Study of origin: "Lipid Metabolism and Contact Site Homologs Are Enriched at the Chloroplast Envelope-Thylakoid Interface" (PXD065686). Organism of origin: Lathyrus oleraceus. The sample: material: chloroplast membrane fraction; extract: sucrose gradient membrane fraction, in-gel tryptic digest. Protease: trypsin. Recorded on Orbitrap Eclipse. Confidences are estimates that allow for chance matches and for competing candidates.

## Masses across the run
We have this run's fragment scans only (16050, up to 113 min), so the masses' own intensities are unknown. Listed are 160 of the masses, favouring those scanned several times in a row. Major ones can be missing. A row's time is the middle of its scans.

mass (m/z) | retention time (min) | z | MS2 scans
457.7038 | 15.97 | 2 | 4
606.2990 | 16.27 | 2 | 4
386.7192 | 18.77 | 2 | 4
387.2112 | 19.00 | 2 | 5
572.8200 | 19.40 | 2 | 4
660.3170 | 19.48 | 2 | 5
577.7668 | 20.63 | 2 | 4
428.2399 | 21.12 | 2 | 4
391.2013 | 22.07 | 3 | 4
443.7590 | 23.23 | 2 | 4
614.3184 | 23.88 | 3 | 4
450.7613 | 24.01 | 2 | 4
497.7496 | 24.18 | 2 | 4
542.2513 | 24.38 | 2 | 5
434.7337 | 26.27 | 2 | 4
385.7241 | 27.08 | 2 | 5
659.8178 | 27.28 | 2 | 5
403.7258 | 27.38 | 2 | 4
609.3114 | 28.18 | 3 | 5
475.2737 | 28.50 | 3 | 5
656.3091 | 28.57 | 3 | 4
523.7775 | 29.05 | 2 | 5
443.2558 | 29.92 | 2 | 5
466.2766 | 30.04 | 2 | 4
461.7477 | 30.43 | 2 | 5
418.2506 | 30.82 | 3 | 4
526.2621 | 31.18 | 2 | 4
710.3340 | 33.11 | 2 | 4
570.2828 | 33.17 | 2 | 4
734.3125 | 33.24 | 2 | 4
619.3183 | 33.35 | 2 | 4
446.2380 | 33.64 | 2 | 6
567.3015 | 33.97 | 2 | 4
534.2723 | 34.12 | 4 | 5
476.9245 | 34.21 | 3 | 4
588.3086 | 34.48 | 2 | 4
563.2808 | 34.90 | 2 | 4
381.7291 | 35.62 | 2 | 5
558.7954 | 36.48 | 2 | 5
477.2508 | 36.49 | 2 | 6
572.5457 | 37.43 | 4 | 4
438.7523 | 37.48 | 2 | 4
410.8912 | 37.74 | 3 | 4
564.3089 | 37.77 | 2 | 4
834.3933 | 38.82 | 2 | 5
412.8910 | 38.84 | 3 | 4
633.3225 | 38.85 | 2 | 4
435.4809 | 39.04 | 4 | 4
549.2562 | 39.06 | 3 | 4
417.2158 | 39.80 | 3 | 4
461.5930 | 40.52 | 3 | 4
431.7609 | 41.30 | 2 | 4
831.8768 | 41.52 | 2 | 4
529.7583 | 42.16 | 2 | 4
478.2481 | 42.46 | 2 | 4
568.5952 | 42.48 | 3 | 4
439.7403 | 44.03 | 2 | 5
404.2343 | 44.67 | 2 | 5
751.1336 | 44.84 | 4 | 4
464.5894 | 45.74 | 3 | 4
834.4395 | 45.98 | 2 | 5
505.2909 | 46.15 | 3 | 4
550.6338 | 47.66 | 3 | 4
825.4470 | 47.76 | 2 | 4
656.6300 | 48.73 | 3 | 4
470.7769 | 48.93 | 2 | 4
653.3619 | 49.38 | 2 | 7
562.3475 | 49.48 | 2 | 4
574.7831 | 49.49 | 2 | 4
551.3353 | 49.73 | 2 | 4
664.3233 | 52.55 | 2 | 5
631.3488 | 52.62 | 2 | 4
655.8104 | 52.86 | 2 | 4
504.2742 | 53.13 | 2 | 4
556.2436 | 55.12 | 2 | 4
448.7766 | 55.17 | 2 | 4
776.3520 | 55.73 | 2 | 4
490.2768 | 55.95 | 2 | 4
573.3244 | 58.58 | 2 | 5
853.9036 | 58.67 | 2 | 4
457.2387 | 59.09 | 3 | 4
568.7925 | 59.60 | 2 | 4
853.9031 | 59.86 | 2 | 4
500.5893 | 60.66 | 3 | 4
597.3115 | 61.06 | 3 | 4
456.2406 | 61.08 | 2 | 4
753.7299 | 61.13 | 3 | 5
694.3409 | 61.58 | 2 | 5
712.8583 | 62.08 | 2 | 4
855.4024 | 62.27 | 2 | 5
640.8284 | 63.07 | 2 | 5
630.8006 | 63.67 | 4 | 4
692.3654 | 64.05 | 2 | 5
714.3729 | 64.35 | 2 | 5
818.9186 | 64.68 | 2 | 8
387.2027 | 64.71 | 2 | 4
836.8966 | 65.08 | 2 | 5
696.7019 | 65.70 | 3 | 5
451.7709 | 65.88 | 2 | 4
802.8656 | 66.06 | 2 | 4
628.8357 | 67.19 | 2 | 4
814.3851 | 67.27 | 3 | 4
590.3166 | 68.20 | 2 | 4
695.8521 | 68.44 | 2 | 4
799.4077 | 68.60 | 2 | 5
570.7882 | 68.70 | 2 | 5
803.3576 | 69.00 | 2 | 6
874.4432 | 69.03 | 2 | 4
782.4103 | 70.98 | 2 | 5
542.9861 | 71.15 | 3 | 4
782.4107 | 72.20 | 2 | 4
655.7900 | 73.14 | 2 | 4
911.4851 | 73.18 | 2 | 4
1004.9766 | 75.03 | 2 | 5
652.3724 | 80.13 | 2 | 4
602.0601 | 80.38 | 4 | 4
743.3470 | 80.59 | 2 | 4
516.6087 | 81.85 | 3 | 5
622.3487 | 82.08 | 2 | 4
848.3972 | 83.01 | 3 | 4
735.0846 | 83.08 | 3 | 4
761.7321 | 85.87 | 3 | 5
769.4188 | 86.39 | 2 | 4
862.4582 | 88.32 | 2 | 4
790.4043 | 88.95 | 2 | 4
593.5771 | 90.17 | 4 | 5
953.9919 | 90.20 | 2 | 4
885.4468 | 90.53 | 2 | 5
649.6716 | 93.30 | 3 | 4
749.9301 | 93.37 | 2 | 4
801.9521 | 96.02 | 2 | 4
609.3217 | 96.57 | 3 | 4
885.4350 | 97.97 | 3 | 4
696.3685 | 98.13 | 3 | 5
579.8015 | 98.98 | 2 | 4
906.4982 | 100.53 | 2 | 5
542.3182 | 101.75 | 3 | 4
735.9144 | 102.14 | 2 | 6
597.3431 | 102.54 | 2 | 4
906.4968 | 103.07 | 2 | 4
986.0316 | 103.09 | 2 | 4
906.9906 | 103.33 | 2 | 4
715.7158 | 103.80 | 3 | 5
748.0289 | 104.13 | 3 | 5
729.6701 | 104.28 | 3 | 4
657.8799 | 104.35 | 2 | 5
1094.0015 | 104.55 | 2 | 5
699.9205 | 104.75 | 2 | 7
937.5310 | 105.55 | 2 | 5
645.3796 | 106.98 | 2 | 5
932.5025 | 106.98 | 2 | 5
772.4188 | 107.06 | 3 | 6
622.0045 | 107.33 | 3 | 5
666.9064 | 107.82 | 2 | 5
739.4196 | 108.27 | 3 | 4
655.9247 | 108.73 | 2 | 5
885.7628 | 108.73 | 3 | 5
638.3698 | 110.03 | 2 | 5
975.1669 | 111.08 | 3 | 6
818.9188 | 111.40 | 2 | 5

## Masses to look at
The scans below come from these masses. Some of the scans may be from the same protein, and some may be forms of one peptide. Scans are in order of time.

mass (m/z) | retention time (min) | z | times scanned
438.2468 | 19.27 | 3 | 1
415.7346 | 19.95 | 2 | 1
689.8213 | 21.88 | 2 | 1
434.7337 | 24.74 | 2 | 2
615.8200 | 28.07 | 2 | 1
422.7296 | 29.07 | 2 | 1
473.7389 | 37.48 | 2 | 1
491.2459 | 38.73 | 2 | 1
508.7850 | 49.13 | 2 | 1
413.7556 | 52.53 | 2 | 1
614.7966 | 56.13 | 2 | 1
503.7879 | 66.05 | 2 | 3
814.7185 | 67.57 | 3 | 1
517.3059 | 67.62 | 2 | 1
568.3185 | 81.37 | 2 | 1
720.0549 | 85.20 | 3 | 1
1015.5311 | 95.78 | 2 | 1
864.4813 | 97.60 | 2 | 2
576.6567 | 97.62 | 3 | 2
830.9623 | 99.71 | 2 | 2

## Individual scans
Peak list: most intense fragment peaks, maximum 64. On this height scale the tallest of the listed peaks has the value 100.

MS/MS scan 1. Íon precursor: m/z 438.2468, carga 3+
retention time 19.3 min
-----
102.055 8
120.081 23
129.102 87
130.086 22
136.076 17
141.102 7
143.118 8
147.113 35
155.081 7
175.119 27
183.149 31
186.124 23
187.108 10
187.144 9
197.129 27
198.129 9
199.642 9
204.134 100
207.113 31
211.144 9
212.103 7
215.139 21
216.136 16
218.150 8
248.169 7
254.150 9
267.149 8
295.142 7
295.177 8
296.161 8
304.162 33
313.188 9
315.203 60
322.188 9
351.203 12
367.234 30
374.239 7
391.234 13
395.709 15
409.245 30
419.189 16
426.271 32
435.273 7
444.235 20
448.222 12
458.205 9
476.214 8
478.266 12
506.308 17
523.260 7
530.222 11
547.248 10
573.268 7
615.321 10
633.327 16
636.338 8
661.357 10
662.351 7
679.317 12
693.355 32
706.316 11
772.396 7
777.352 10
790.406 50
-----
Suggested sequence: SKPIPPGGTYPAK
Confidence in the match: secure, 99%
From: 7-hydroxymethyl chlorophyll a reductase, chloroplastic (KIW84_063495, A0A9D4W8Y7)
Labelled peaks: 129.102 y1-H2O, 130.086 y1-NH3, 136.076 imm Y, 147.113 y1, 212.103 int(PGG), 216.136 b2, 218.150 y2, 295.177 b3-H2O, 296.161 b3-NH3, 313.188 b3, 315.203 y3, 395.709 y8²⁺, 409.245 b4-NH3, 426.271 b4, 444.235 y9²⁺, 476.214 int(PGGTY), 478.266 y4, 573.268 int(PPGGTY), 636.338 y6, 693.355 y7, 772.396 y8-H2O, 790.406 y8

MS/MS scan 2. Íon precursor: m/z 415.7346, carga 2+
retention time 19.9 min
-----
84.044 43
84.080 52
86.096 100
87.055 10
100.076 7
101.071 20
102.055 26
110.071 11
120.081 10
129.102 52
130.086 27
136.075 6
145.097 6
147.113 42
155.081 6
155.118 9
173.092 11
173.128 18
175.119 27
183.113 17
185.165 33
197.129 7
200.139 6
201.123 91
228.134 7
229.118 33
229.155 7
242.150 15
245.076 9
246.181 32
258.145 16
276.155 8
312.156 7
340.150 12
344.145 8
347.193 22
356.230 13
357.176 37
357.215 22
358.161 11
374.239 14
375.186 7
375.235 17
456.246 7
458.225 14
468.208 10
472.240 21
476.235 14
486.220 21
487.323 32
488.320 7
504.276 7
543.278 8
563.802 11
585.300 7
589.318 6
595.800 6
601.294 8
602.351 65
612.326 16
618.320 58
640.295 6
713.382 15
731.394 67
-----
Suggested sequence: VEDLQVK
Confidence in the match: secure, 99%
From: AIG1-type G domain-containing protein (KIW84_041240, A0A9D4X7P5)
Labelled peaks: 84.044 imm E-H2O, 84.080 imm K-NH3, 86.096 imm L/I, 101.071 imm Q, 102.055 imm E, 129.102 y1-H2O, 130.086 y1-NH3, 147.113 y1, 200.139 int(QV-CO), 201.123 a2, 228.134 int(QV), 229.118 b2, 229.155 y2-NH3, 242.150 int(LQ), 245.076 int(ED), 246.181 y2, 340.150 int(EDL-H2O), 344.145 b3, 356.230 y3-H2O, 357.176 int(DLQ), 357.215 y3-NH3, 358.161 int(EDL), 374.239 y3, 486.220 int(EDLQ), 487.323 y4, 602.351 y5, 713.382 y6-H2O, 731.394 y6
Looks chimeric with: VINESLR (2+), giving 175.119 y1, 375.235 y3, 456.246 b4, 504.276 y4, 543.278 b5, 618.320 y5

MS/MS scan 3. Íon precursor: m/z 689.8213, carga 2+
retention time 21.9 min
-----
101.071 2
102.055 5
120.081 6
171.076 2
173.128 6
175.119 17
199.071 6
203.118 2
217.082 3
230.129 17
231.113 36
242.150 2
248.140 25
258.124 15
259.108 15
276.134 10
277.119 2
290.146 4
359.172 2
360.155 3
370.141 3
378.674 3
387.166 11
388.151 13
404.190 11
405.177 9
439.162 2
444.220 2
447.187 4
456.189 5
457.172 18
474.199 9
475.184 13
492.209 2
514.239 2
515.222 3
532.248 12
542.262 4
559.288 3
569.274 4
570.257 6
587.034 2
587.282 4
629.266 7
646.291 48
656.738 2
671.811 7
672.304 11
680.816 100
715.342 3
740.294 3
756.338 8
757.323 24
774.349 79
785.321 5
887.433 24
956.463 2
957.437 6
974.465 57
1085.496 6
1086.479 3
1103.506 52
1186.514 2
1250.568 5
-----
Suggested sequence: QFESIQNQNDR
Confidence in the match: secure, 99%
From: Protein TRIGALACTOSYLDIACYLGLYCEROL 4, chloroplastic (KIW84_014172, A0A9D5BMH1)
Labelled peaks: 101.071 a1, 102.055 imm E, 120.081 imm F, 175.119 y1, 199.071 int(ES-H2O), 217.082 int(ES), 242.150 int(IQ), 248.140 a2, 258.124 b2-H2O, 259.108 b2-NH3, 276.134 b2, 277.119 int(FE), 290.146 y2, 378.674 y6-H2O²⁺, 387.166 b3-H2O, 388.151 b3-NH3, 404.190 y3, 405.177 b3, 444.220 y7²⁺, 474.199 b4-H2O, 475.184 b4-NH3, 492.209 b4, 514.239 y4-H2O, 515.222 y4-NH3, 532.248 y4, 587.282 b5-H2O, 629.266 y5-NH3, 646.291 y5, 680.816 parent-H2O²⁺, 715.342 b6-H2O, 756.338 y6-H2O, 757.323 y6-NH3, 774.349 y6, 887.433 y7, 956.463 y8-H2O, 957.437 b8-H2O, 974.465 y8, 1085.496 y9-H2O, 1086.479 y9-NH3, 1103.506 y9, 1186.514 b10-H2O, 1250.568 y10

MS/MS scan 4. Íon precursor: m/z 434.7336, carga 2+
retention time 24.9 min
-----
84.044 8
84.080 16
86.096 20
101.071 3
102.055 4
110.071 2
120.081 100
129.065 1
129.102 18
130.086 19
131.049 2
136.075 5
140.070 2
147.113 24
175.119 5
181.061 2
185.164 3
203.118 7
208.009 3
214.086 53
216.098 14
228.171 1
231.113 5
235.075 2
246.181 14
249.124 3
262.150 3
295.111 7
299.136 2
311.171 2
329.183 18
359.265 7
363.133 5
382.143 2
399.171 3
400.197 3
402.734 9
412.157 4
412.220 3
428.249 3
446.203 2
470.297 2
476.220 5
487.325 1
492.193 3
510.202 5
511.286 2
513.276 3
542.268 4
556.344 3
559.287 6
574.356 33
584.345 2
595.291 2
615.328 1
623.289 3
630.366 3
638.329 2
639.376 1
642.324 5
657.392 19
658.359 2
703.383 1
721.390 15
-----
Suggested sequence: FM[+15.9949]SQLVK
Confidence in the match: secure, 99%
From: Uncharacterized protein (KIW84_062968, A0A9D4W8E9)
Labelled peaks: 84.044 imm Q-NH3, 84.080 imm K-NH3, 86.096 imm L/I, 101.071 imm Q, 120.081 imm F, 129.102 y1-H2O, 130.086 y1-NH3, 147.113 y1, 216.098 int(SQ), 228.171 y2-H2O, 231.113 b2-CH4SO, 235.075 int(M[+15.9949]S), 246.181 y2, 295.111 b2, 311.171 int(SQL-H2O), 329.183 int(SQL), 359.265 y3, 363.133 int(M[+15.9949]SQ), 382.143 b3, 402.734 parent-CH4SO²⁺, 428.249 int(SQLV), 446.203 b4-CH4SO, 470.297 y4-NH3, 476.220 int(M[+15.9949]SQL), 487.325 y4, 492.193 b4-H2O, 510.202 b4, 556.344 y5-H2O, 559.287 b5-CH4SO, 574.356 y5, 595.291 a5, 623.289 b5, 657.392 y6-CH4SO, 658.359 b6-CH4SO, 703.383 y6-H2O, 721.390 y6

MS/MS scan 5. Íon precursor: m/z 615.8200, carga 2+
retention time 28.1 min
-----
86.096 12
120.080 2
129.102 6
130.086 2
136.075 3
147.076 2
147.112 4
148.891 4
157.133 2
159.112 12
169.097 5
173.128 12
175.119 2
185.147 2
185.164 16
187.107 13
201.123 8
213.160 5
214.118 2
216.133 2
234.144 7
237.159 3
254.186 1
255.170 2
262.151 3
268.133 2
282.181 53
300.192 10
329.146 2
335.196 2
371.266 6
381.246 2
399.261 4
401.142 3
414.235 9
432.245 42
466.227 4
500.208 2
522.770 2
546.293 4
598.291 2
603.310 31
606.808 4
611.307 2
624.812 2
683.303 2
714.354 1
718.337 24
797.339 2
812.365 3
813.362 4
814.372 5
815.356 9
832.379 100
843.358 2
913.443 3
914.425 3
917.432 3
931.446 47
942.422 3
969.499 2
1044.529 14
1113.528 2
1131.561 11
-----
Suggested sequence: VSLVNDGNPTSK
Confidence in the match: secure, 99%
From: Ras- protein RABA5d (KIW84_035883, A0A9D5B6A8)
Labelled peaks: 86.096 imm L/I, 129.102 y1-H2O, 130.086 y1-NH3, 147.112 y1, 159.112 a2, 169.097 b2-H2O, 173.128 int(SL-CO), 185.164 int(LV-CO), 187.107 b2, 201.123 int(SL), 213.160 int(LV), 214.118 int(VN), 216.133 y2-H2O, 234.144 y2, 282.181 b3-H2O, 300.192 b3, 329.146 int(VND), 335.196 y3, 371.266 a4, 381.246 b4-H2O, 399.261 b4, 401.142 int(NDGN), 414.235 y4-H2O, 432.245 y4, 466.227 y9²⁺, 522.770 y10²⁺, 546.293 y5, 603.310 y6, 606.808 parent-H2O²⁺, 611.307 b6-NH3, 718.337 y7, 814.372 y8-H2O, 815.356 y8-NH3, 832.379 y8, 913.443 y9-H2O, 914.425 y9-NH3, 931.446 y9, 1044.529 y10, 1131.561 y11

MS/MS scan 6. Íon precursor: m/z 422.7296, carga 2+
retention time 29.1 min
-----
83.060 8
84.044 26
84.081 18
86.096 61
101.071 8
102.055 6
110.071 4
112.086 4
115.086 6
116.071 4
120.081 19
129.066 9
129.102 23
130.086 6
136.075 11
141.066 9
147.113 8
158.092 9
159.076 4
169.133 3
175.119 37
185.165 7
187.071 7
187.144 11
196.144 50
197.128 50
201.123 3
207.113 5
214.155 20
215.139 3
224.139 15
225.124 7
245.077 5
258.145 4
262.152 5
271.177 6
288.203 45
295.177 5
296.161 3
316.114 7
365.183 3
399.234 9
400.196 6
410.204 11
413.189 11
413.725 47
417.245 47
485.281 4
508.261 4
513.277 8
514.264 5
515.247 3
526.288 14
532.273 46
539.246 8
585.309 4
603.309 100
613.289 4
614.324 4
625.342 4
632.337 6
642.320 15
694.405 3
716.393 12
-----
Suggested sequence: QLADELR
Confidence in the match: probable, 95%
From: 1-deoxy-D-xylulose-5-phosphate synthase (KIW84_041058, A0A9D4X742)
Labelled peaks: 84.044 imm E-H2O, 86.096 imm L/I, 101.071 a1, 102.055 imm E, 112.086 imm R-NH3, 158.092 y1-NH3, 159.076 int(AD-CO), 175.119 y1, 187.071 int(AD), 214.155 a2, 224.139 b2-H2O, 225.124 b2-NH3, 245.077 int(DE), 271.177 y2-NH3, 288.203 y2, 295.177 b3-H2O, 296.161 b3-NH3, 316.114 int(ADE), 399.234 y3-H2O, 410.204 b4-H2O, 413.725 parent-H2O²⁺, 417.245 y3, 514.264 y4-H2O, 515.247 y4-NH3, 532.273 y4, 539.246 b5-H2O, 603.309 y5, 716.393 y6

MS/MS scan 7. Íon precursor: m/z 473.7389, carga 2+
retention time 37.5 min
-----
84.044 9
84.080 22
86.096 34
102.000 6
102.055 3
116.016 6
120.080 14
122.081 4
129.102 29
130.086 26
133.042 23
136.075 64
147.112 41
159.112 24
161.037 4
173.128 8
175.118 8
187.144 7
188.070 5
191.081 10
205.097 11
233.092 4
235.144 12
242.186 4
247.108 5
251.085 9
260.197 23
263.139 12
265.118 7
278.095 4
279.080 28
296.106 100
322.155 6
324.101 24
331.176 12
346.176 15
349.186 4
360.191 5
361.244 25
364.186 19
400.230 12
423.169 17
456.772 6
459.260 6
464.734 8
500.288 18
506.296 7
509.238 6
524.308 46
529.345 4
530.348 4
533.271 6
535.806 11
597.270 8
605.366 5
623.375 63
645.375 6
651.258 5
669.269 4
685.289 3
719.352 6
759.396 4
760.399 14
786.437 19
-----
Suggested sequence: C[+57.0215]YVYTIK
Confidence in the match: secure, 99%
From: Uncharacterized protein (KIW84_062968, A0A9D4W8E9)
Labelled peaks: 84.080 imm K-NH3, 86.096 imm L/I, 129.102 y1-H2O, 130.086 y1-NH3, 133.042 a1, 136.075 imm Y, 147.112 y1, 235.144 int(YV-CO), 242.186 y2-H2O, 247.108 int(YT-H2O), 260.197 y2, 263.139 int(YV), 265.118 int(YT), 296.106 a2, 324.101 b2, 346.176 int(VYT-H2O), 361.244 y3, 364.186 int(VYT), 423.169 b3, 464.734 parent-H2O²⁺, 506.296 y4-H2O, 524.308 y4, 605.366 y5-H2O, 623.375 y5, 669.269 b5-H2O, 786.437 y6

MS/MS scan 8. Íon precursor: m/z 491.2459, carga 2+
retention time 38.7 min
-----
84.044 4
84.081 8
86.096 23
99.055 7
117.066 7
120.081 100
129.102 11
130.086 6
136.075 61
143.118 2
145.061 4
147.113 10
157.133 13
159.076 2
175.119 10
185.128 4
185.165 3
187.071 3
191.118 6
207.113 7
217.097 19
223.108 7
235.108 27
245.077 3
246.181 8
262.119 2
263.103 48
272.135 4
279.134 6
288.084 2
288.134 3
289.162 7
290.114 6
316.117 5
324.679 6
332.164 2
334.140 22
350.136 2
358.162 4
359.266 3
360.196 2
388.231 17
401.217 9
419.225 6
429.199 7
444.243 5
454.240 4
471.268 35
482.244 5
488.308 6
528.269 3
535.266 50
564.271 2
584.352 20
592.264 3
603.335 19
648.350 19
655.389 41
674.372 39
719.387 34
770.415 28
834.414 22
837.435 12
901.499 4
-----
Suggested sequence: FDAIM[+15.9949]VNR
Confidence in the match: secure, 99%
From: Uncharacterized protein (KIW84_062968, A0A9D4W8E9)
Labelled peaks: 86.096 imm L/I, 120.081 imm F, 157.133 int(AI-CO), 159.076 int(DA-CO), 175.119 y1, 185.128 int(AI), 187.071 int(DA), 235.108 a2, 263.103 b2, 272.135 y2-NH3, 289.162 y2, 324.679 y5²⁺, 332.164 int(AIM[+15.9949]), 334.140 b3, 360.196 y6²⁺, 388.231 y3, 471.268 y4-CH4SO, 482.244 parent-H2O²⁺, 535.266 y4, 584.352 y5-CH4SO, 648.350 y5, 655.389 y6-CH4SO, 719.387 y6, 770.415 y7-CH4SO, 834.414 y7

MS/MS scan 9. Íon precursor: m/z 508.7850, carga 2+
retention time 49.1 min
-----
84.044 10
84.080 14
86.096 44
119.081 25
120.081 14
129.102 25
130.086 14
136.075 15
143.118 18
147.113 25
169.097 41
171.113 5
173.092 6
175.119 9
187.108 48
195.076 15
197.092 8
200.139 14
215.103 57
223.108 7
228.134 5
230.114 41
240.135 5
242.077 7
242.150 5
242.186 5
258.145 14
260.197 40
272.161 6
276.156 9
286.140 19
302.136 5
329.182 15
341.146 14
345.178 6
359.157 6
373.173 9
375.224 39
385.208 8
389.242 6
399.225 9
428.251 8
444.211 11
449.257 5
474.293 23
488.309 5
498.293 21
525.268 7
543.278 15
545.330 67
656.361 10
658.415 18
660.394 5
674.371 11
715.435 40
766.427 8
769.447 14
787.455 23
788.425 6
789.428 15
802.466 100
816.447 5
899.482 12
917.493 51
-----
Suggested sequence: VDSGIAVDLK
Confidence in the match: secure, 99%
From: Protein TRIGALACTOSYLDIACYLGLYCEROL 4, chloroplastic (KIW84_014172, A0A9D5BMH1)
Labelled peaks: 84.080 imm K-NH3, 86.096 imm L/I, 129.102 y1-H2O, 130.086 y1-NH3, 143.118 int(GI-CO), 147.113 y1, 171.113 int(GI), 187.108 a2, 197.092 b2-H2O, 215.103 b2, 240.135 int(SGI-H2O), 242.150 int(GIA), 242.186 y2-H2O, 258.145 int(SGI), 260.197 y2, 286.140 int(AVD), 302.136 b3, 329.182 int(SGIA), 341.146 b4-H2O, 359.157 b4, 373.173 int(DSGI), 375.224 y3, 399.225 int(IAVD), 474.293 y4, 525.268 b6-H2O, 543.278 b6, 545.330 y5, 658.415 y6, 715.435 y7, 802.466 y8, 899.482 y9-H2O, 917.493 y9

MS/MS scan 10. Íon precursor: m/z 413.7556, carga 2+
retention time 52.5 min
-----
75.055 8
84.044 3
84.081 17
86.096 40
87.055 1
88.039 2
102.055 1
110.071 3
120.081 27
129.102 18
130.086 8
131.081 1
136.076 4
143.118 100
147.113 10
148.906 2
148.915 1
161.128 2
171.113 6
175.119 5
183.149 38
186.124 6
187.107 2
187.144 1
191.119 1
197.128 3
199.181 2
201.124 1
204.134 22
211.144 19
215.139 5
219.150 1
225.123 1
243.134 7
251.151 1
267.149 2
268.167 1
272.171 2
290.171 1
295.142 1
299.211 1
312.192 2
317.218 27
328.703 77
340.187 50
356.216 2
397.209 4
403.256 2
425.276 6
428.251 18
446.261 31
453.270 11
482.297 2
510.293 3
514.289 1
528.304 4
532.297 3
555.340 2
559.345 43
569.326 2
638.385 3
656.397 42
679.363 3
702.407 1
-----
Suggested sequence: GIPLEIGK
Confidence in the match: secure, 99%
From: 1-deoxy-D-xylulose-5-phosphate synthase (KIW84_041058, A0A9D4X742)
Labelled peaks: 84.044 imm E-H2O, 84.081 imm K-NH3, 86.096 imm L/I, 102.055 imm E, 129.102 y1-H2O, 130.086 y1-NH3, 143.118 a2, 147.113 y1, 171.113 b2, 183.149 int(IP-CO), 186.124 y2-H2O, 187.107 y2-NH3, 204.134 y2, 211.144 int(IP), 215.139 int(LE-CO), 225.123 int(LE-H2O), 243.134 int(LE), 268.167 b3, 317.218 y3, 328.703 y6²⁺, 340.187 int(PLE), 356.216 int(LEI), 428.251 y4-H2O, 446.261 y4, 453.270 int(IPLE), 482.297 a5, 510.293 b5, 559.345 y5, 638.385 y6-H2O, 656.397 y6

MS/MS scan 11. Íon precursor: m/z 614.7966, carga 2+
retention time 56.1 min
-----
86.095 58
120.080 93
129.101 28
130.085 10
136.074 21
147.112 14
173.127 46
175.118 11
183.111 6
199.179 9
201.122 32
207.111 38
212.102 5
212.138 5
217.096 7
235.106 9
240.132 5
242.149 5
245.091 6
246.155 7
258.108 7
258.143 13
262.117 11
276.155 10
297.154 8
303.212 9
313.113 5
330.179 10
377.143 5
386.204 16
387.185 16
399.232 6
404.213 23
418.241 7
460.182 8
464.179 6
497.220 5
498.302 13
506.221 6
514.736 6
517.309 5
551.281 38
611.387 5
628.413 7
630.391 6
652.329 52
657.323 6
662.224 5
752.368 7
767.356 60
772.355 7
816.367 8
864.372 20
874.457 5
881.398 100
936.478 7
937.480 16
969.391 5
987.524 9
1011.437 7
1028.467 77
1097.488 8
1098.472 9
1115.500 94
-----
Suggested sequence: ISFNDTFQEK
Confidence in the match: secure, 99%
From: Uncharacterized protein (KIW84_054080, A0A9D4WUV4)
Labelled peaks: 86.095 imm L/I, 120.080 imm F, 129.101 y1-H2O, 130.085 y1-NH3, 147.112 y1, 173.127 a2, 183.111 b2-H2O, 201.122 b2, 207.111 int(SF-CO), 217.096 int(SF-H2O), 235.106 int(SF), 258.108 int(QE), 258.143 y2-H2O, 262.117 int(FN), 276.155 y2, 330.179 b3-H2O, 377.143 int(FND), 386.204 y3-H2O, 387.185 y3-NH3, 404.213 y3, 464.179 int(SFND), 506.221 y8-NH3²⁺, 514.736 y8²⁺, 551.281 y4, 652.329 y5, 767.356 y6, 864.372 y7-NH3, 881.398 y7, 1011.437 y8-NH3, 1028.467 y8, 1097.488 y9-H2O, 1098.472 y9-NH3, 1115.500 y9

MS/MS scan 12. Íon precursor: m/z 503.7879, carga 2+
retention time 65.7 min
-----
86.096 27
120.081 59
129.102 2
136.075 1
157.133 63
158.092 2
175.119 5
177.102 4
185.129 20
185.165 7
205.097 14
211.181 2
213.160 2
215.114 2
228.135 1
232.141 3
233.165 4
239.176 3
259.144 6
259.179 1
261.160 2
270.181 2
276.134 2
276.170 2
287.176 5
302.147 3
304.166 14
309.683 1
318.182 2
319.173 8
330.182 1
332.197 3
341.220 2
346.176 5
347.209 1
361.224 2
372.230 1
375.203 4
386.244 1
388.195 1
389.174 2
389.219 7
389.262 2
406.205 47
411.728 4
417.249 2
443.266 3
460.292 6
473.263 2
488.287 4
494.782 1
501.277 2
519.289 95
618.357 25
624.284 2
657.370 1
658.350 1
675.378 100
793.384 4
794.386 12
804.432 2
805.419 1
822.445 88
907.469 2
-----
Suggested sequence: ALFGVISSGR
Confidence in the match: secure, 99%
From: Uncharacterized protein (KIW84_071551, A0A9D4ZTV3)
Labelled peaks: 86.096 imm L/I, 120.081 imm F, 157.133 a2, 158.092 y1-NH3, 175.119 y1, 177.102 int(FG-CO), 185.129 b2, 185.165 int(VI-CO), 205.097 int(FG), 213.160 int(VI), 215.114 y2-NH3, 232.141 y2, 233.165 int(LF-CO), 261.160 int(LF), 270.181 int(GVI), 302.147 y3-NH3, 304.166 int(FGV), 309.683 y6²⁺, 318.182 int(LFG), 319.173 y3, 332.197 b3, 361.224 a4, 388.195 y4-H2O, 389.174 y4-NH3, 389.219 b4, 406.205 y4, 411.728 y8²⁺, 417.249 int(LFGV), 460.292 a5, 488.287 b5, 494.782 parent-H2O²⁺, 501.277 y5-H2O, 519.289 y5, 618.357 y6, 657.370 y7-H2O, 658.350 y7-NH3, 675.378 y7, 804.432 y8-H2O, 805.419 y8-NH3, 822.445 y8

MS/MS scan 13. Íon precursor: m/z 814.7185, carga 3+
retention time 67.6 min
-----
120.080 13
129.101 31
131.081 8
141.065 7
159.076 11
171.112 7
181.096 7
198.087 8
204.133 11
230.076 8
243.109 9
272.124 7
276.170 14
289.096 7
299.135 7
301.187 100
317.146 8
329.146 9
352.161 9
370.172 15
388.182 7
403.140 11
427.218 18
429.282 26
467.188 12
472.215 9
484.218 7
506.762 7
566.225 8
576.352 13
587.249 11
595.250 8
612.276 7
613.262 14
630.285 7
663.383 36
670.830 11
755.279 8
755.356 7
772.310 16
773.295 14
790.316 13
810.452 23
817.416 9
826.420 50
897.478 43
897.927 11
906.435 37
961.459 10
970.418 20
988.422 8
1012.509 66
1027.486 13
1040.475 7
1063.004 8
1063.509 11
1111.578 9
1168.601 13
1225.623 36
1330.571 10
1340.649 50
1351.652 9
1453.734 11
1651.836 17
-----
Suggested sequence: unknown
A peptide near this m/z would explain some peaks: GTGTANQC[+57.0215]PTIDGGVDSFSFKPGK (3+), giving 159.076 b2, 204.133 y2, 301.187 y3, 317.146 b4, 388.182 b5, 429.282 y4, 576.352 y5, 630.285 b7, 663.383 y6, 790.316 b8, 810.452 y7, 897.478 y8, 988.422 b10, 1012.509 y9, 1111.578 y10, 1168.601 y11, 1225.623 y12, 1330.571 b14, 1340.649 y13, 1453.734 y14, 1651.836 y16

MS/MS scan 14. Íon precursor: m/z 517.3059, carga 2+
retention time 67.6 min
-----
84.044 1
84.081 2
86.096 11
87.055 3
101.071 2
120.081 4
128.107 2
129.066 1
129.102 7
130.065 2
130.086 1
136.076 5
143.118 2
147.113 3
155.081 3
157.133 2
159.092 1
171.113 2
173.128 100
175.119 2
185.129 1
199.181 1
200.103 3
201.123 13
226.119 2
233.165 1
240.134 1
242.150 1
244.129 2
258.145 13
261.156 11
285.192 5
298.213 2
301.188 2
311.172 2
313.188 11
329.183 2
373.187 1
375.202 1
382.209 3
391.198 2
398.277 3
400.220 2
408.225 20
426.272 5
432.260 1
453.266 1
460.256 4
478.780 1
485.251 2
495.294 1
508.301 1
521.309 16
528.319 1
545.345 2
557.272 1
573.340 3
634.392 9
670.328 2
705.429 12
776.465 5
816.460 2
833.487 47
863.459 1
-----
Suggested sequence: SLGAAIIFNK
Confidence in the match: secure, 99%
From: Aquaporin PIP-type 7a (KIW84_053720, A0A9D5AJ63)
Labelled peaks: 84.081 imm K-NH3, 86.096 imm L/I, 87.055 imm N, 101.071 int(GA-CO), 120.081 imm F, 129.066 int(GA), 129.102 y1-H2O, 130.086 y1-NH3, 143.118 int(LG-CO), 147.113 y1, 157.133 int(AI-CO), 171.113 int(LG), 173.128 a2, 185.129 int(AI), 200.103 int(GAA), 201.123 b2, 240.134 b3-H2O, 242.150 int(LGA), 244.129 y2-NH3, 258.145 b3, 261.156 y2, 298.213 int(AII), 301.188 a4, 311.172 b4-H2O, 313.188 int(LGAA), 329.183 b4, 375.202 int(IFN), 382.209 b5-H2O, 391.198 y3-NH3, 400.220 b5, 408.225 y3, 495.294 b6-H2O, 508.301 parent-H2O²⁺, 521.309 y4, 634.392 y5, 705.429 y6, 776.465 y7, 816.460 y8-NH3, 833.487 y8

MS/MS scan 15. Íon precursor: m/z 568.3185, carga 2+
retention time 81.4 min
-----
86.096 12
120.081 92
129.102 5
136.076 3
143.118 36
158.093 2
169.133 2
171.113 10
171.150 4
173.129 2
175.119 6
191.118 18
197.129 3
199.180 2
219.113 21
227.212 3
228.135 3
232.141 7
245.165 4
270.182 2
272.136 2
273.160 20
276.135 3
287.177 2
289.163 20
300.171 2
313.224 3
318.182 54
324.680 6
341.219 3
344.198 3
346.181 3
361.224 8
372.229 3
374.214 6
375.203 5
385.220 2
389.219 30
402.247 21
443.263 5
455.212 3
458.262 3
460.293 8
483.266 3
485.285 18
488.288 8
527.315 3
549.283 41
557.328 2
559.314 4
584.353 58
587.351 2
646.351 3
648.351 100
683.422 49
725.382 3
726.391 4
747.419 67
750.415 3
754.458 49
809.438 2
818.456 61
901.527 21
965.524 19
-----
Suggested sequence: GLFAVVM[+15.9949]IGGR
Confidence in the match: secure, 99%
From: 50S ribosomal protein L21, chloroplastic (KIW84_065065, A0A9D4WEE1)
Labelled peaks: 86.096 imm L/I, 120.081 imm F, 143.118 a2, 158.093 y1-NH3, 171.113 b2, 175.119 y1, 191.118 int(FA-CO), 219.113 int(FA), 228.135 int(IGG), 232.141 y2, 270.182 int(AVV), 272.136 y3-NH3, 289.163 y3, 300.171 b3-H2O, 318.182 b3, 324.680 y6²⁺, 346.181 int(VVM[+15.9949]), 361.224 a4, 374.214 y7²⁺, 385.220 y4-NH3, 389.219 b4, 402.247 y4, 460.293 a5, 483.266 y9²⁺, 485.285 y5-CH4SO, 488.288 b5, 549.283 y5, 559.314 parent-H2O²⁺, 584.353 y6-CH4SO, 587.351 b6, 648.351 y6, 683.422 y7-CH4SO, 747.419 y7, 754.458 y8-CH4SO, 818.456 y8, 901.527 y9-CH4SO, 965.524 y9

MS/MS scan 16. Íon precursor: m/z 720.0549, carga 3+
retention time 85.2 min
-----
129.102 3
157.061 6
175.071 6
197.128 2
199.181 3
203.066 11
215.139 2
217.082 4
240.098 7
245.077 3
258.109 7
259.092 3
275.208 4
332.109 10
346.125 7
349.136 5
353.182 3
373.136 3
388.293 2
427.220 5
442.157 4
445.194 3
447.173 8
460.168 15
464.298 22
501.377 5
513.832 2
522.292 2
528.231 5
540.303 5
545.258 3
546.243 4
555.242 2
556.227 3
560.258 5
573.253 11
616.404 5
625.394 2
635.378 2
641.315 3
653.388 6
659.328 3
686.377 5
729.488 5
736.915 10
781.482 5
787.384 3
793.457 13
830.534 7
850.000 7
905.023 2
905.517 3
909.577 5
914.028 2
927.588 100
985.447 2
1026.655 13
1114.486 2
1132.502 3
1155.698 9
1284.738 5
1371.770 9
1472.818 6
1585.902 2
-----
Suggested sequence: SDEQILTSEEVPTIDLLKK
Confidence in the match: secure, 99%
From: Amine oxidase domain-containing protein (KIW84_015059, A0A9D5BPR0)
Labelled peaks: 129.102 y1-H2O, 175.071 a2, 197.128 int(VP), 203.066 b2, 215.139 int(LT), 217.082 int(SE), 240.098 int(EQ-H2O), 245.077 int(DE), 258.109 int(EQ), 259.092 int(EE), 275.208 y2, 332.109 b3, 346.125 int(SEE), 373.136 int(DEQ), 388.293 y3, 427.220 int(EVPT), 442.157 b4-H2O, 445.194 int(SEEV), 447.173 int(TSEE), 460.168 b4, 464.298 y8²⁺, 501.377 y4, 513.832 y9²⁺, 540.303 int(PTIDL), 545.258 a5, 555.242 b5-H2O, 556.227 b5-NH3, 573.253 b5, 616.404 y5, 653.388 int(PTIDLL), 729.488 y6, 736.915 y13²⁺, 787.384 b7, 793.457 y14²⁺, 830.534 y7, 850.000 y15²⁺, 905.023 y16-H2O²⁺, 905.517 y16-NH3²⁺, 909.577 y8-H2O, 914.028 y16²⁺, 927.588 y8, 985.447 b9-H2O, 1026.655 y9, 1114.486 b10-H2O, 1132.502 b10, 1155.698 y10, 1284.738 y11, 1371.770 y12, 1472.818 y13, 1585.902 y14

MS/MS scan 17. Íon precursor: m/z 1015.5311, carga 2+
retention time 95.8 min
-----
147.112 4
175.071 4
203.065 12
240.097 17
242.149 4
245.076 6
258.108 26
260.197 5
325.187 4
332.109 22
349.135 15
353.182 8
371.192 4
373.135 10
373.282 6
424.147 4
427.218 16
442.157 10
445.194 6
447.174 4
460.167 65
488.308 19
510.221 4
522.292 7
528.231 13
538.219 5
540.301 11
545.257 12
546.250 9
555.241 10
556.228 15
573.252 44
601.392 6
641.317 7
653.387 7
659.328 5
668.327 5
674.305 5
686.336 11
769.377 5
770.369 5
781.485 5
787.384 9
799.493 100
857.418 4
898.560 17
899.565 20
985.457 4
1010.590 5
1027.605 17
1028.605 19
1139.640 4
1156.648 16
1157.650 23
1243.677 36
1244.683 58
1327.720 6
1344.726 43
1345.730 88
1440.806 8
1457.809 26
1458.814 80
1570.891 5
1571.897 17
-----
Relative to scan 16, this peptide measures about 128.10 Da lighter. Recurring here: scan 16's b2, b3, b4, b5 and b7. Moved by the same mass: scan 16's y2 to 147.112 (y1 here), y3 to 260.197 (y2 here), y4 to 373.282 (y3 here), y5 to 488.308 (y4 here), y6 to 601.392 (y5 here).
Suggested sequence: SDEQILTSEEVPTIDLLK
Confidence in the match: secure, 99%
From: Amine oxidase domain-containing protein (KIW84_015059, A0A9D5BPR0)
Labelled peaks: 147.112 y1, 175.071 a2, 203.065 b2, 240.097 int(EQ-H2O), 242.149 int(QI), 245.076 int(DE), 258.108 int(EQ), 260.197 y2, 332.109 b3, 353.182 int(EQI-H2O), 371.192 int(EQI), 373.135 int(DEQ), 373.282 y3, 427.218 int(EVPT), 442.157 b4-H2O, 445.194 int(SEEV), 447.174 int(TSEE), 460.167 b4, 488.308 y4, 540.301 int(PTIDL), 545.257 a5, 555.241 b5-H2O, 556.228 b5-NH3, 573.252 b5, 601.392 y5, 653.387 int(PTIDLL), 668.327 b6-H2O, 686.336 b6, 769.377 b7-H2O, 781.485 y7-H2O, 787.384 b7, 799.493 y7, 898.560 y8, 1027.605 y9, 1028.605 y9+i, 1156.648 y10, 1243.677 y11, 1344.726 y12, 1457.809 y13, 1570.891 y14

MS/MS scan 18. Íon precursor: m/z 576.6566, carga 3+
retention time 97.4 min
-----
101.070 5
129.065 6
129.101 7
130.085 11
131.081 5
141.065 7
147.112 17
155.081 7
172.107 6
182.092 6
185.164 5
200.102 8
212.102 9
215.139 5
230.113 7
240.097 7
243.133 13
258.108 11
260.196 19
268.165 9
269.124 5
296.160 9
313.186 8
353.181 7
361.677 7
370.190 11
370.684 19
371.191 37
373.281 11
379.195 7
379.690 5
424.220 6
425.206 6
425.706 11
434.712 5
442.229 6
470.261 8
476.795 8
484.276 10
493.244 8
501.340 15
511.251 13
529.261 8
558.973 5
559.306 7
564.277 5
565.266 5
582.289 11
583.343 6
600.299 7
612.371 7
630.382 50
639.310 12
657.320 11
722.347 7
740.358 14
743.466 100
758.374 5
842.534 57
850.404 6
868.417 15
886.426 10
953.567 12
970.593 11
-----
Suggested sequence: QAIESAGTQVLEQILK
Confidence in the match: secure, 99%
From: Uncharacterized protein (KIW84_062968, A0A9D4W8E9)
Labelled peaks: 101.070 a1, 129.065 int(AG), 129.101 y1-H2O, 130.085 y1-NH3, 147.112 y1, 172.107 a2, 182.092 b2-H2O, 200.102 b2, 212.102 int(TQ-H2O), 215.139 int(IE-CO), 230.113 int(TQ), 240.097 int(EQ-H2O), 243.133 int(IE), 258.108 int(EQ), 260.196 y2, 296.160 b3-NH3, 313.186 b3, 353.181 int(LEQ-H2O), 371.191 int(LEQ), 373.281 y3, 424.220 b4-H2O, 425.206 b4-NH3, 442.229 b4, 470.261 int(QVLE), 476.795 y8-H2O²⁺, 484.276 int(LEQI), 501.340 y4, 511.251 b5-H2O, 529.261 b5, 582.289 b6-H2O, 600.299 b6, 612.371 y5-H2O, 630.382 y5, 639.310 b7-H2O, 657.320 b7, 740.358 b8-H2O, 743.466 y6, 758.374 b8, 842.534 y7, 868.417 b9-H2O, 886.426 b9, 953.567 y8-NH3, 970.593 y8

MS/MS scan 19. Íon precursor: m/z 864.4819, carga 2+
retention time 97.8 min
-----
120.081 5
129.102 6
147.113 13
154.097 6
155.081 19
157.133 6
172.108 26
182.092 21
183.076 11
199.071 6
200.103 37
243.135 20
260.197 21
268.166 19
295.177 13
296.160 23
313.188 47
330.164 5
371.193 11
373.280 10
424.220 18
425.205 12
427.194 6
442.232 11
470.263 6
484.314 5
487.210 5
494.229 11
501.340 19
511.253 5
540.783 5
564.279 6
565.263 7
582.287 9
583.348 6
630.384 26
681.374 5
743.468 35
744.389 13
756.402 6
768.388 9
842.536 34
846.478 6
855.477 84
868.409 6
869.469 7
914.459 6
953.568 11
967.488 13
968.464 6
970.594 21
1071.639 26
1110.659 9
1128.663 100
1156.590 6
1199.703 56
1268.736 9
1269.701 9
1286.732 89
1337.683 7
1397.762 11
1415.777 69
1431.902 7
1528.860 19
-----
Same neutral mass as scan 18, in a different charge state and at about the same time. Recurring here: that scan's y1, y2, y3, y4, y5, y6, y7 and y8.
Suggested sequence: QAIESAGTQVLEQILK
Confidence in the match: secure, 99%
From: Uncharacterized protein (KIW84_062968, A0A9D4W8E9)
Labelled peaks: 129.102 y1-H2O, 147.113 y1, 172.108 a2, 182.092 b2-H2O, 183.076 b2-NH3, 200.103 b2, 243.135 int(IE), 260.197 y2, 295.177 b3-H2O, 296.160 b3-NH3, 313.188 b3, 330.164 int(IES), 371.193 int(LEQ), 373.280 y3, 424.220 b4-H2O, 425.205 b4-NH3, 442.232 b4, 470.263 int(QVLE), 484.314 y4-NH3, 501.340 y4, 511.253 b5-H2O, 582.287 b6-H2O, 630.384 y5, 743.468 y6, 842.536 y7, 855.477 parent-H2O²⁺, 868.409 b9-H2O, 953.568 y8-NH3, 967.488 b10-H2O, 968.464 b10-NH3, 970.594 y8, 1071.639 y9, 1110.659 y10-H2O, 1128.663 y10, 1199.703 y11, 1269.701 y12-NH3, 1286.732 y12, 1337.683 b13-H2O, 1397.762 y13-H2O, 1415.777 y13, 1528.860 y14

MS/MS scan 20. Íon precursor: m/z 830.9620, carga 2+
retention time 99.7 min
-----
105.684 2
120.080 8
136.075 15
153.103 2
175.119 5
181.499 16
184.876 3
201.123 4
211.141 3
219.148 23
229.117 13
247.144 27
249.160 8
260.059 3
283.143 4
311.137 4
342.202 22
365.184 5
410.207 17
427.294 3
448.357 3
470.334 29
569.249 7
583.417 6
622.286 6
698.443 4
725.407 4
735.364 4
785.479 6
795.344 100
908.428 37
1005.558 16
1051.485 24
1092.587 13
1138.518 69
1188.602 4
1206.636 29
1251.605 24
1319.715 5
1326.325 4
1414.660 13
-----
Suggested sequence: LDLINSGYSDLPLLK
Confidence in the match: secure, 99%
From: AIG1-type G domain-containing protein (KIW84_041240, A0A9D4X7P5)
Labelled peaks: 136.075 imm Y, 201.123 a2, 229.117 b2, 342.202 b3, 470.334 y4, 583.417 y5, 698.443 y6, 785.479 y7, 1005.558 y9, 1092.587 y10, 1206.636 y11, 1319.715 y12

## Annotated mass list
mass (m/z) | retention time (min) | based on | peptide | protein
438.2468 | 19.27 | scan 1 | SKPIPPGGTYPAK | 7-hydroxymethyl chlorophyll a reductase, chloroplastic (A0A9D4W8Y7)
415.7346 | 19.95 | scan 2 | VEDLQVK | AIG1-type G domain-containing protein (A0A9D4X7P5)
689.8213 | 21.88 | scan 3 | QFESIQNQNDR | Protein TRIGALACTOSYLDIACYLGLYCEROL 4, chloroplastic (A0A9D5BMH1)
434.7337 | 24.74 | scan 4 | FM[+15.9949]SQLVK | Uncharacterized protein (A0A9D4W8E9)
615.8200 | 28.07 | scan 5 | VSLVNDGNPTSK | Ras- protein RABA5d (A0A9D5B6A8)
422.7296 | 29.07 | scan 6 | QLADELR | 1-deoxy-D-xylulose-5-phosphate synthase (A0A9D4X742)
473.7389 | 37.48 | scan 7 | C[+57.0215]YVYTIK | Uncharacterized protein (A0A9D4W8E9)
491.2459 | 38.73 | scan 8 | FDAIM[+15.9949]VNR | Uncharacterized protein (A0A9D4W8E9)
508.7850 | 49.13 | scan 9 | VDSGIAVDLK | Protein TRIGALACTOSYLDIACYLGLYCEROL 4, chloroplastic (A0A9D5BMH1)
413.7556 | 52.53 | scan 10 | GIPLEIGK | 1-deoxy-D-xylulose-5-phosphate synthase (A0A9D4X742)
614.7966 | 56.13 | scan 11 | ISFNDTFQEK | Uncharacterized protein (A0A9D4WUV4)
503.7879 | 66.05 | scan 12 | ALFGVISSGR | Uncharacterized protein (A0A9D4ZTV3)
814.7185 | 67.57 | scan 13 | unknown | -
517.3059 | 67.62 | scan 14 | SLGAAIIFNK | Aquaporin PIP-type 7a (A0A9D5AJ63)
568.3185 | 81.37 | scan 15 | GLFAVVM[+15.9949]IGGR | 50S ribosomal protein L21, chloroplastic (A0A9D4WEE1)
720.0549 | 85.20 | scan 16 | SDEQILTSEEVPTIDLLKK | Amine oxidase domain-containing protein (A0A9D5BPR0)
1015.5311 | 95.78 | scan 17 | SDEQILTSEEVPTIDLLK | Amine oxidase domain-containing protein (A0A9D5BPR0)
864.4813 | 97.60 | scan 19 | QAIESAGTQVLEQILK | Uncharacterized protein (A0A9D4W8E9)
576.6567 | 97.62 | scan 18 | QAIESAGTQVLEQILK | Uncharacterized protein (A0A9D4W8E9)
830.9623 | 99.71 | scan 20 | LDLINSGYSDLPLLK | AIG1-type G domain-containing protein (A0A9D4X7P5)

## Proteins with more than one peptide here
- Scans 2 and 20: 2 peptides of AIG1-type G domain-containing protein (KIW84_041240, A0A9D4X7P5). These scans cover residues 103-109 and 268-282 of its 789 residues.
- Scans 3 and 9: 2 peptides of Protein TRIGALACTOSYLDIACYLGLYCEROL 4, chloroplastic (KIW84_014172, A0A9D5BMH1). These scans cover residues 332-342 and 516-525 of its 572 residues.
- Scans 4, 7, 8, 18 and 19: 4 peptides of Uncharacterized protein (KIW84_062968, A0A9D4W8E9). These scans cover residues 76-82, 125-132, 169-184 and 190-196 of its 216 residues.
- Scans 6 and 10: 2 peptides of 1-deoxy-D-xylulose-5-phosphate synthase (KIW84_041058, A0A9D4X742). These scans cover residues 86-92 and 562-569 of its 710 residues.
- Scans 16 and 17: 2 peptides of Amine oxidase domain-containing protein (KIW84_015059, A0A9D5BPR0). These scans cover residues 173-191 of its 330 residues.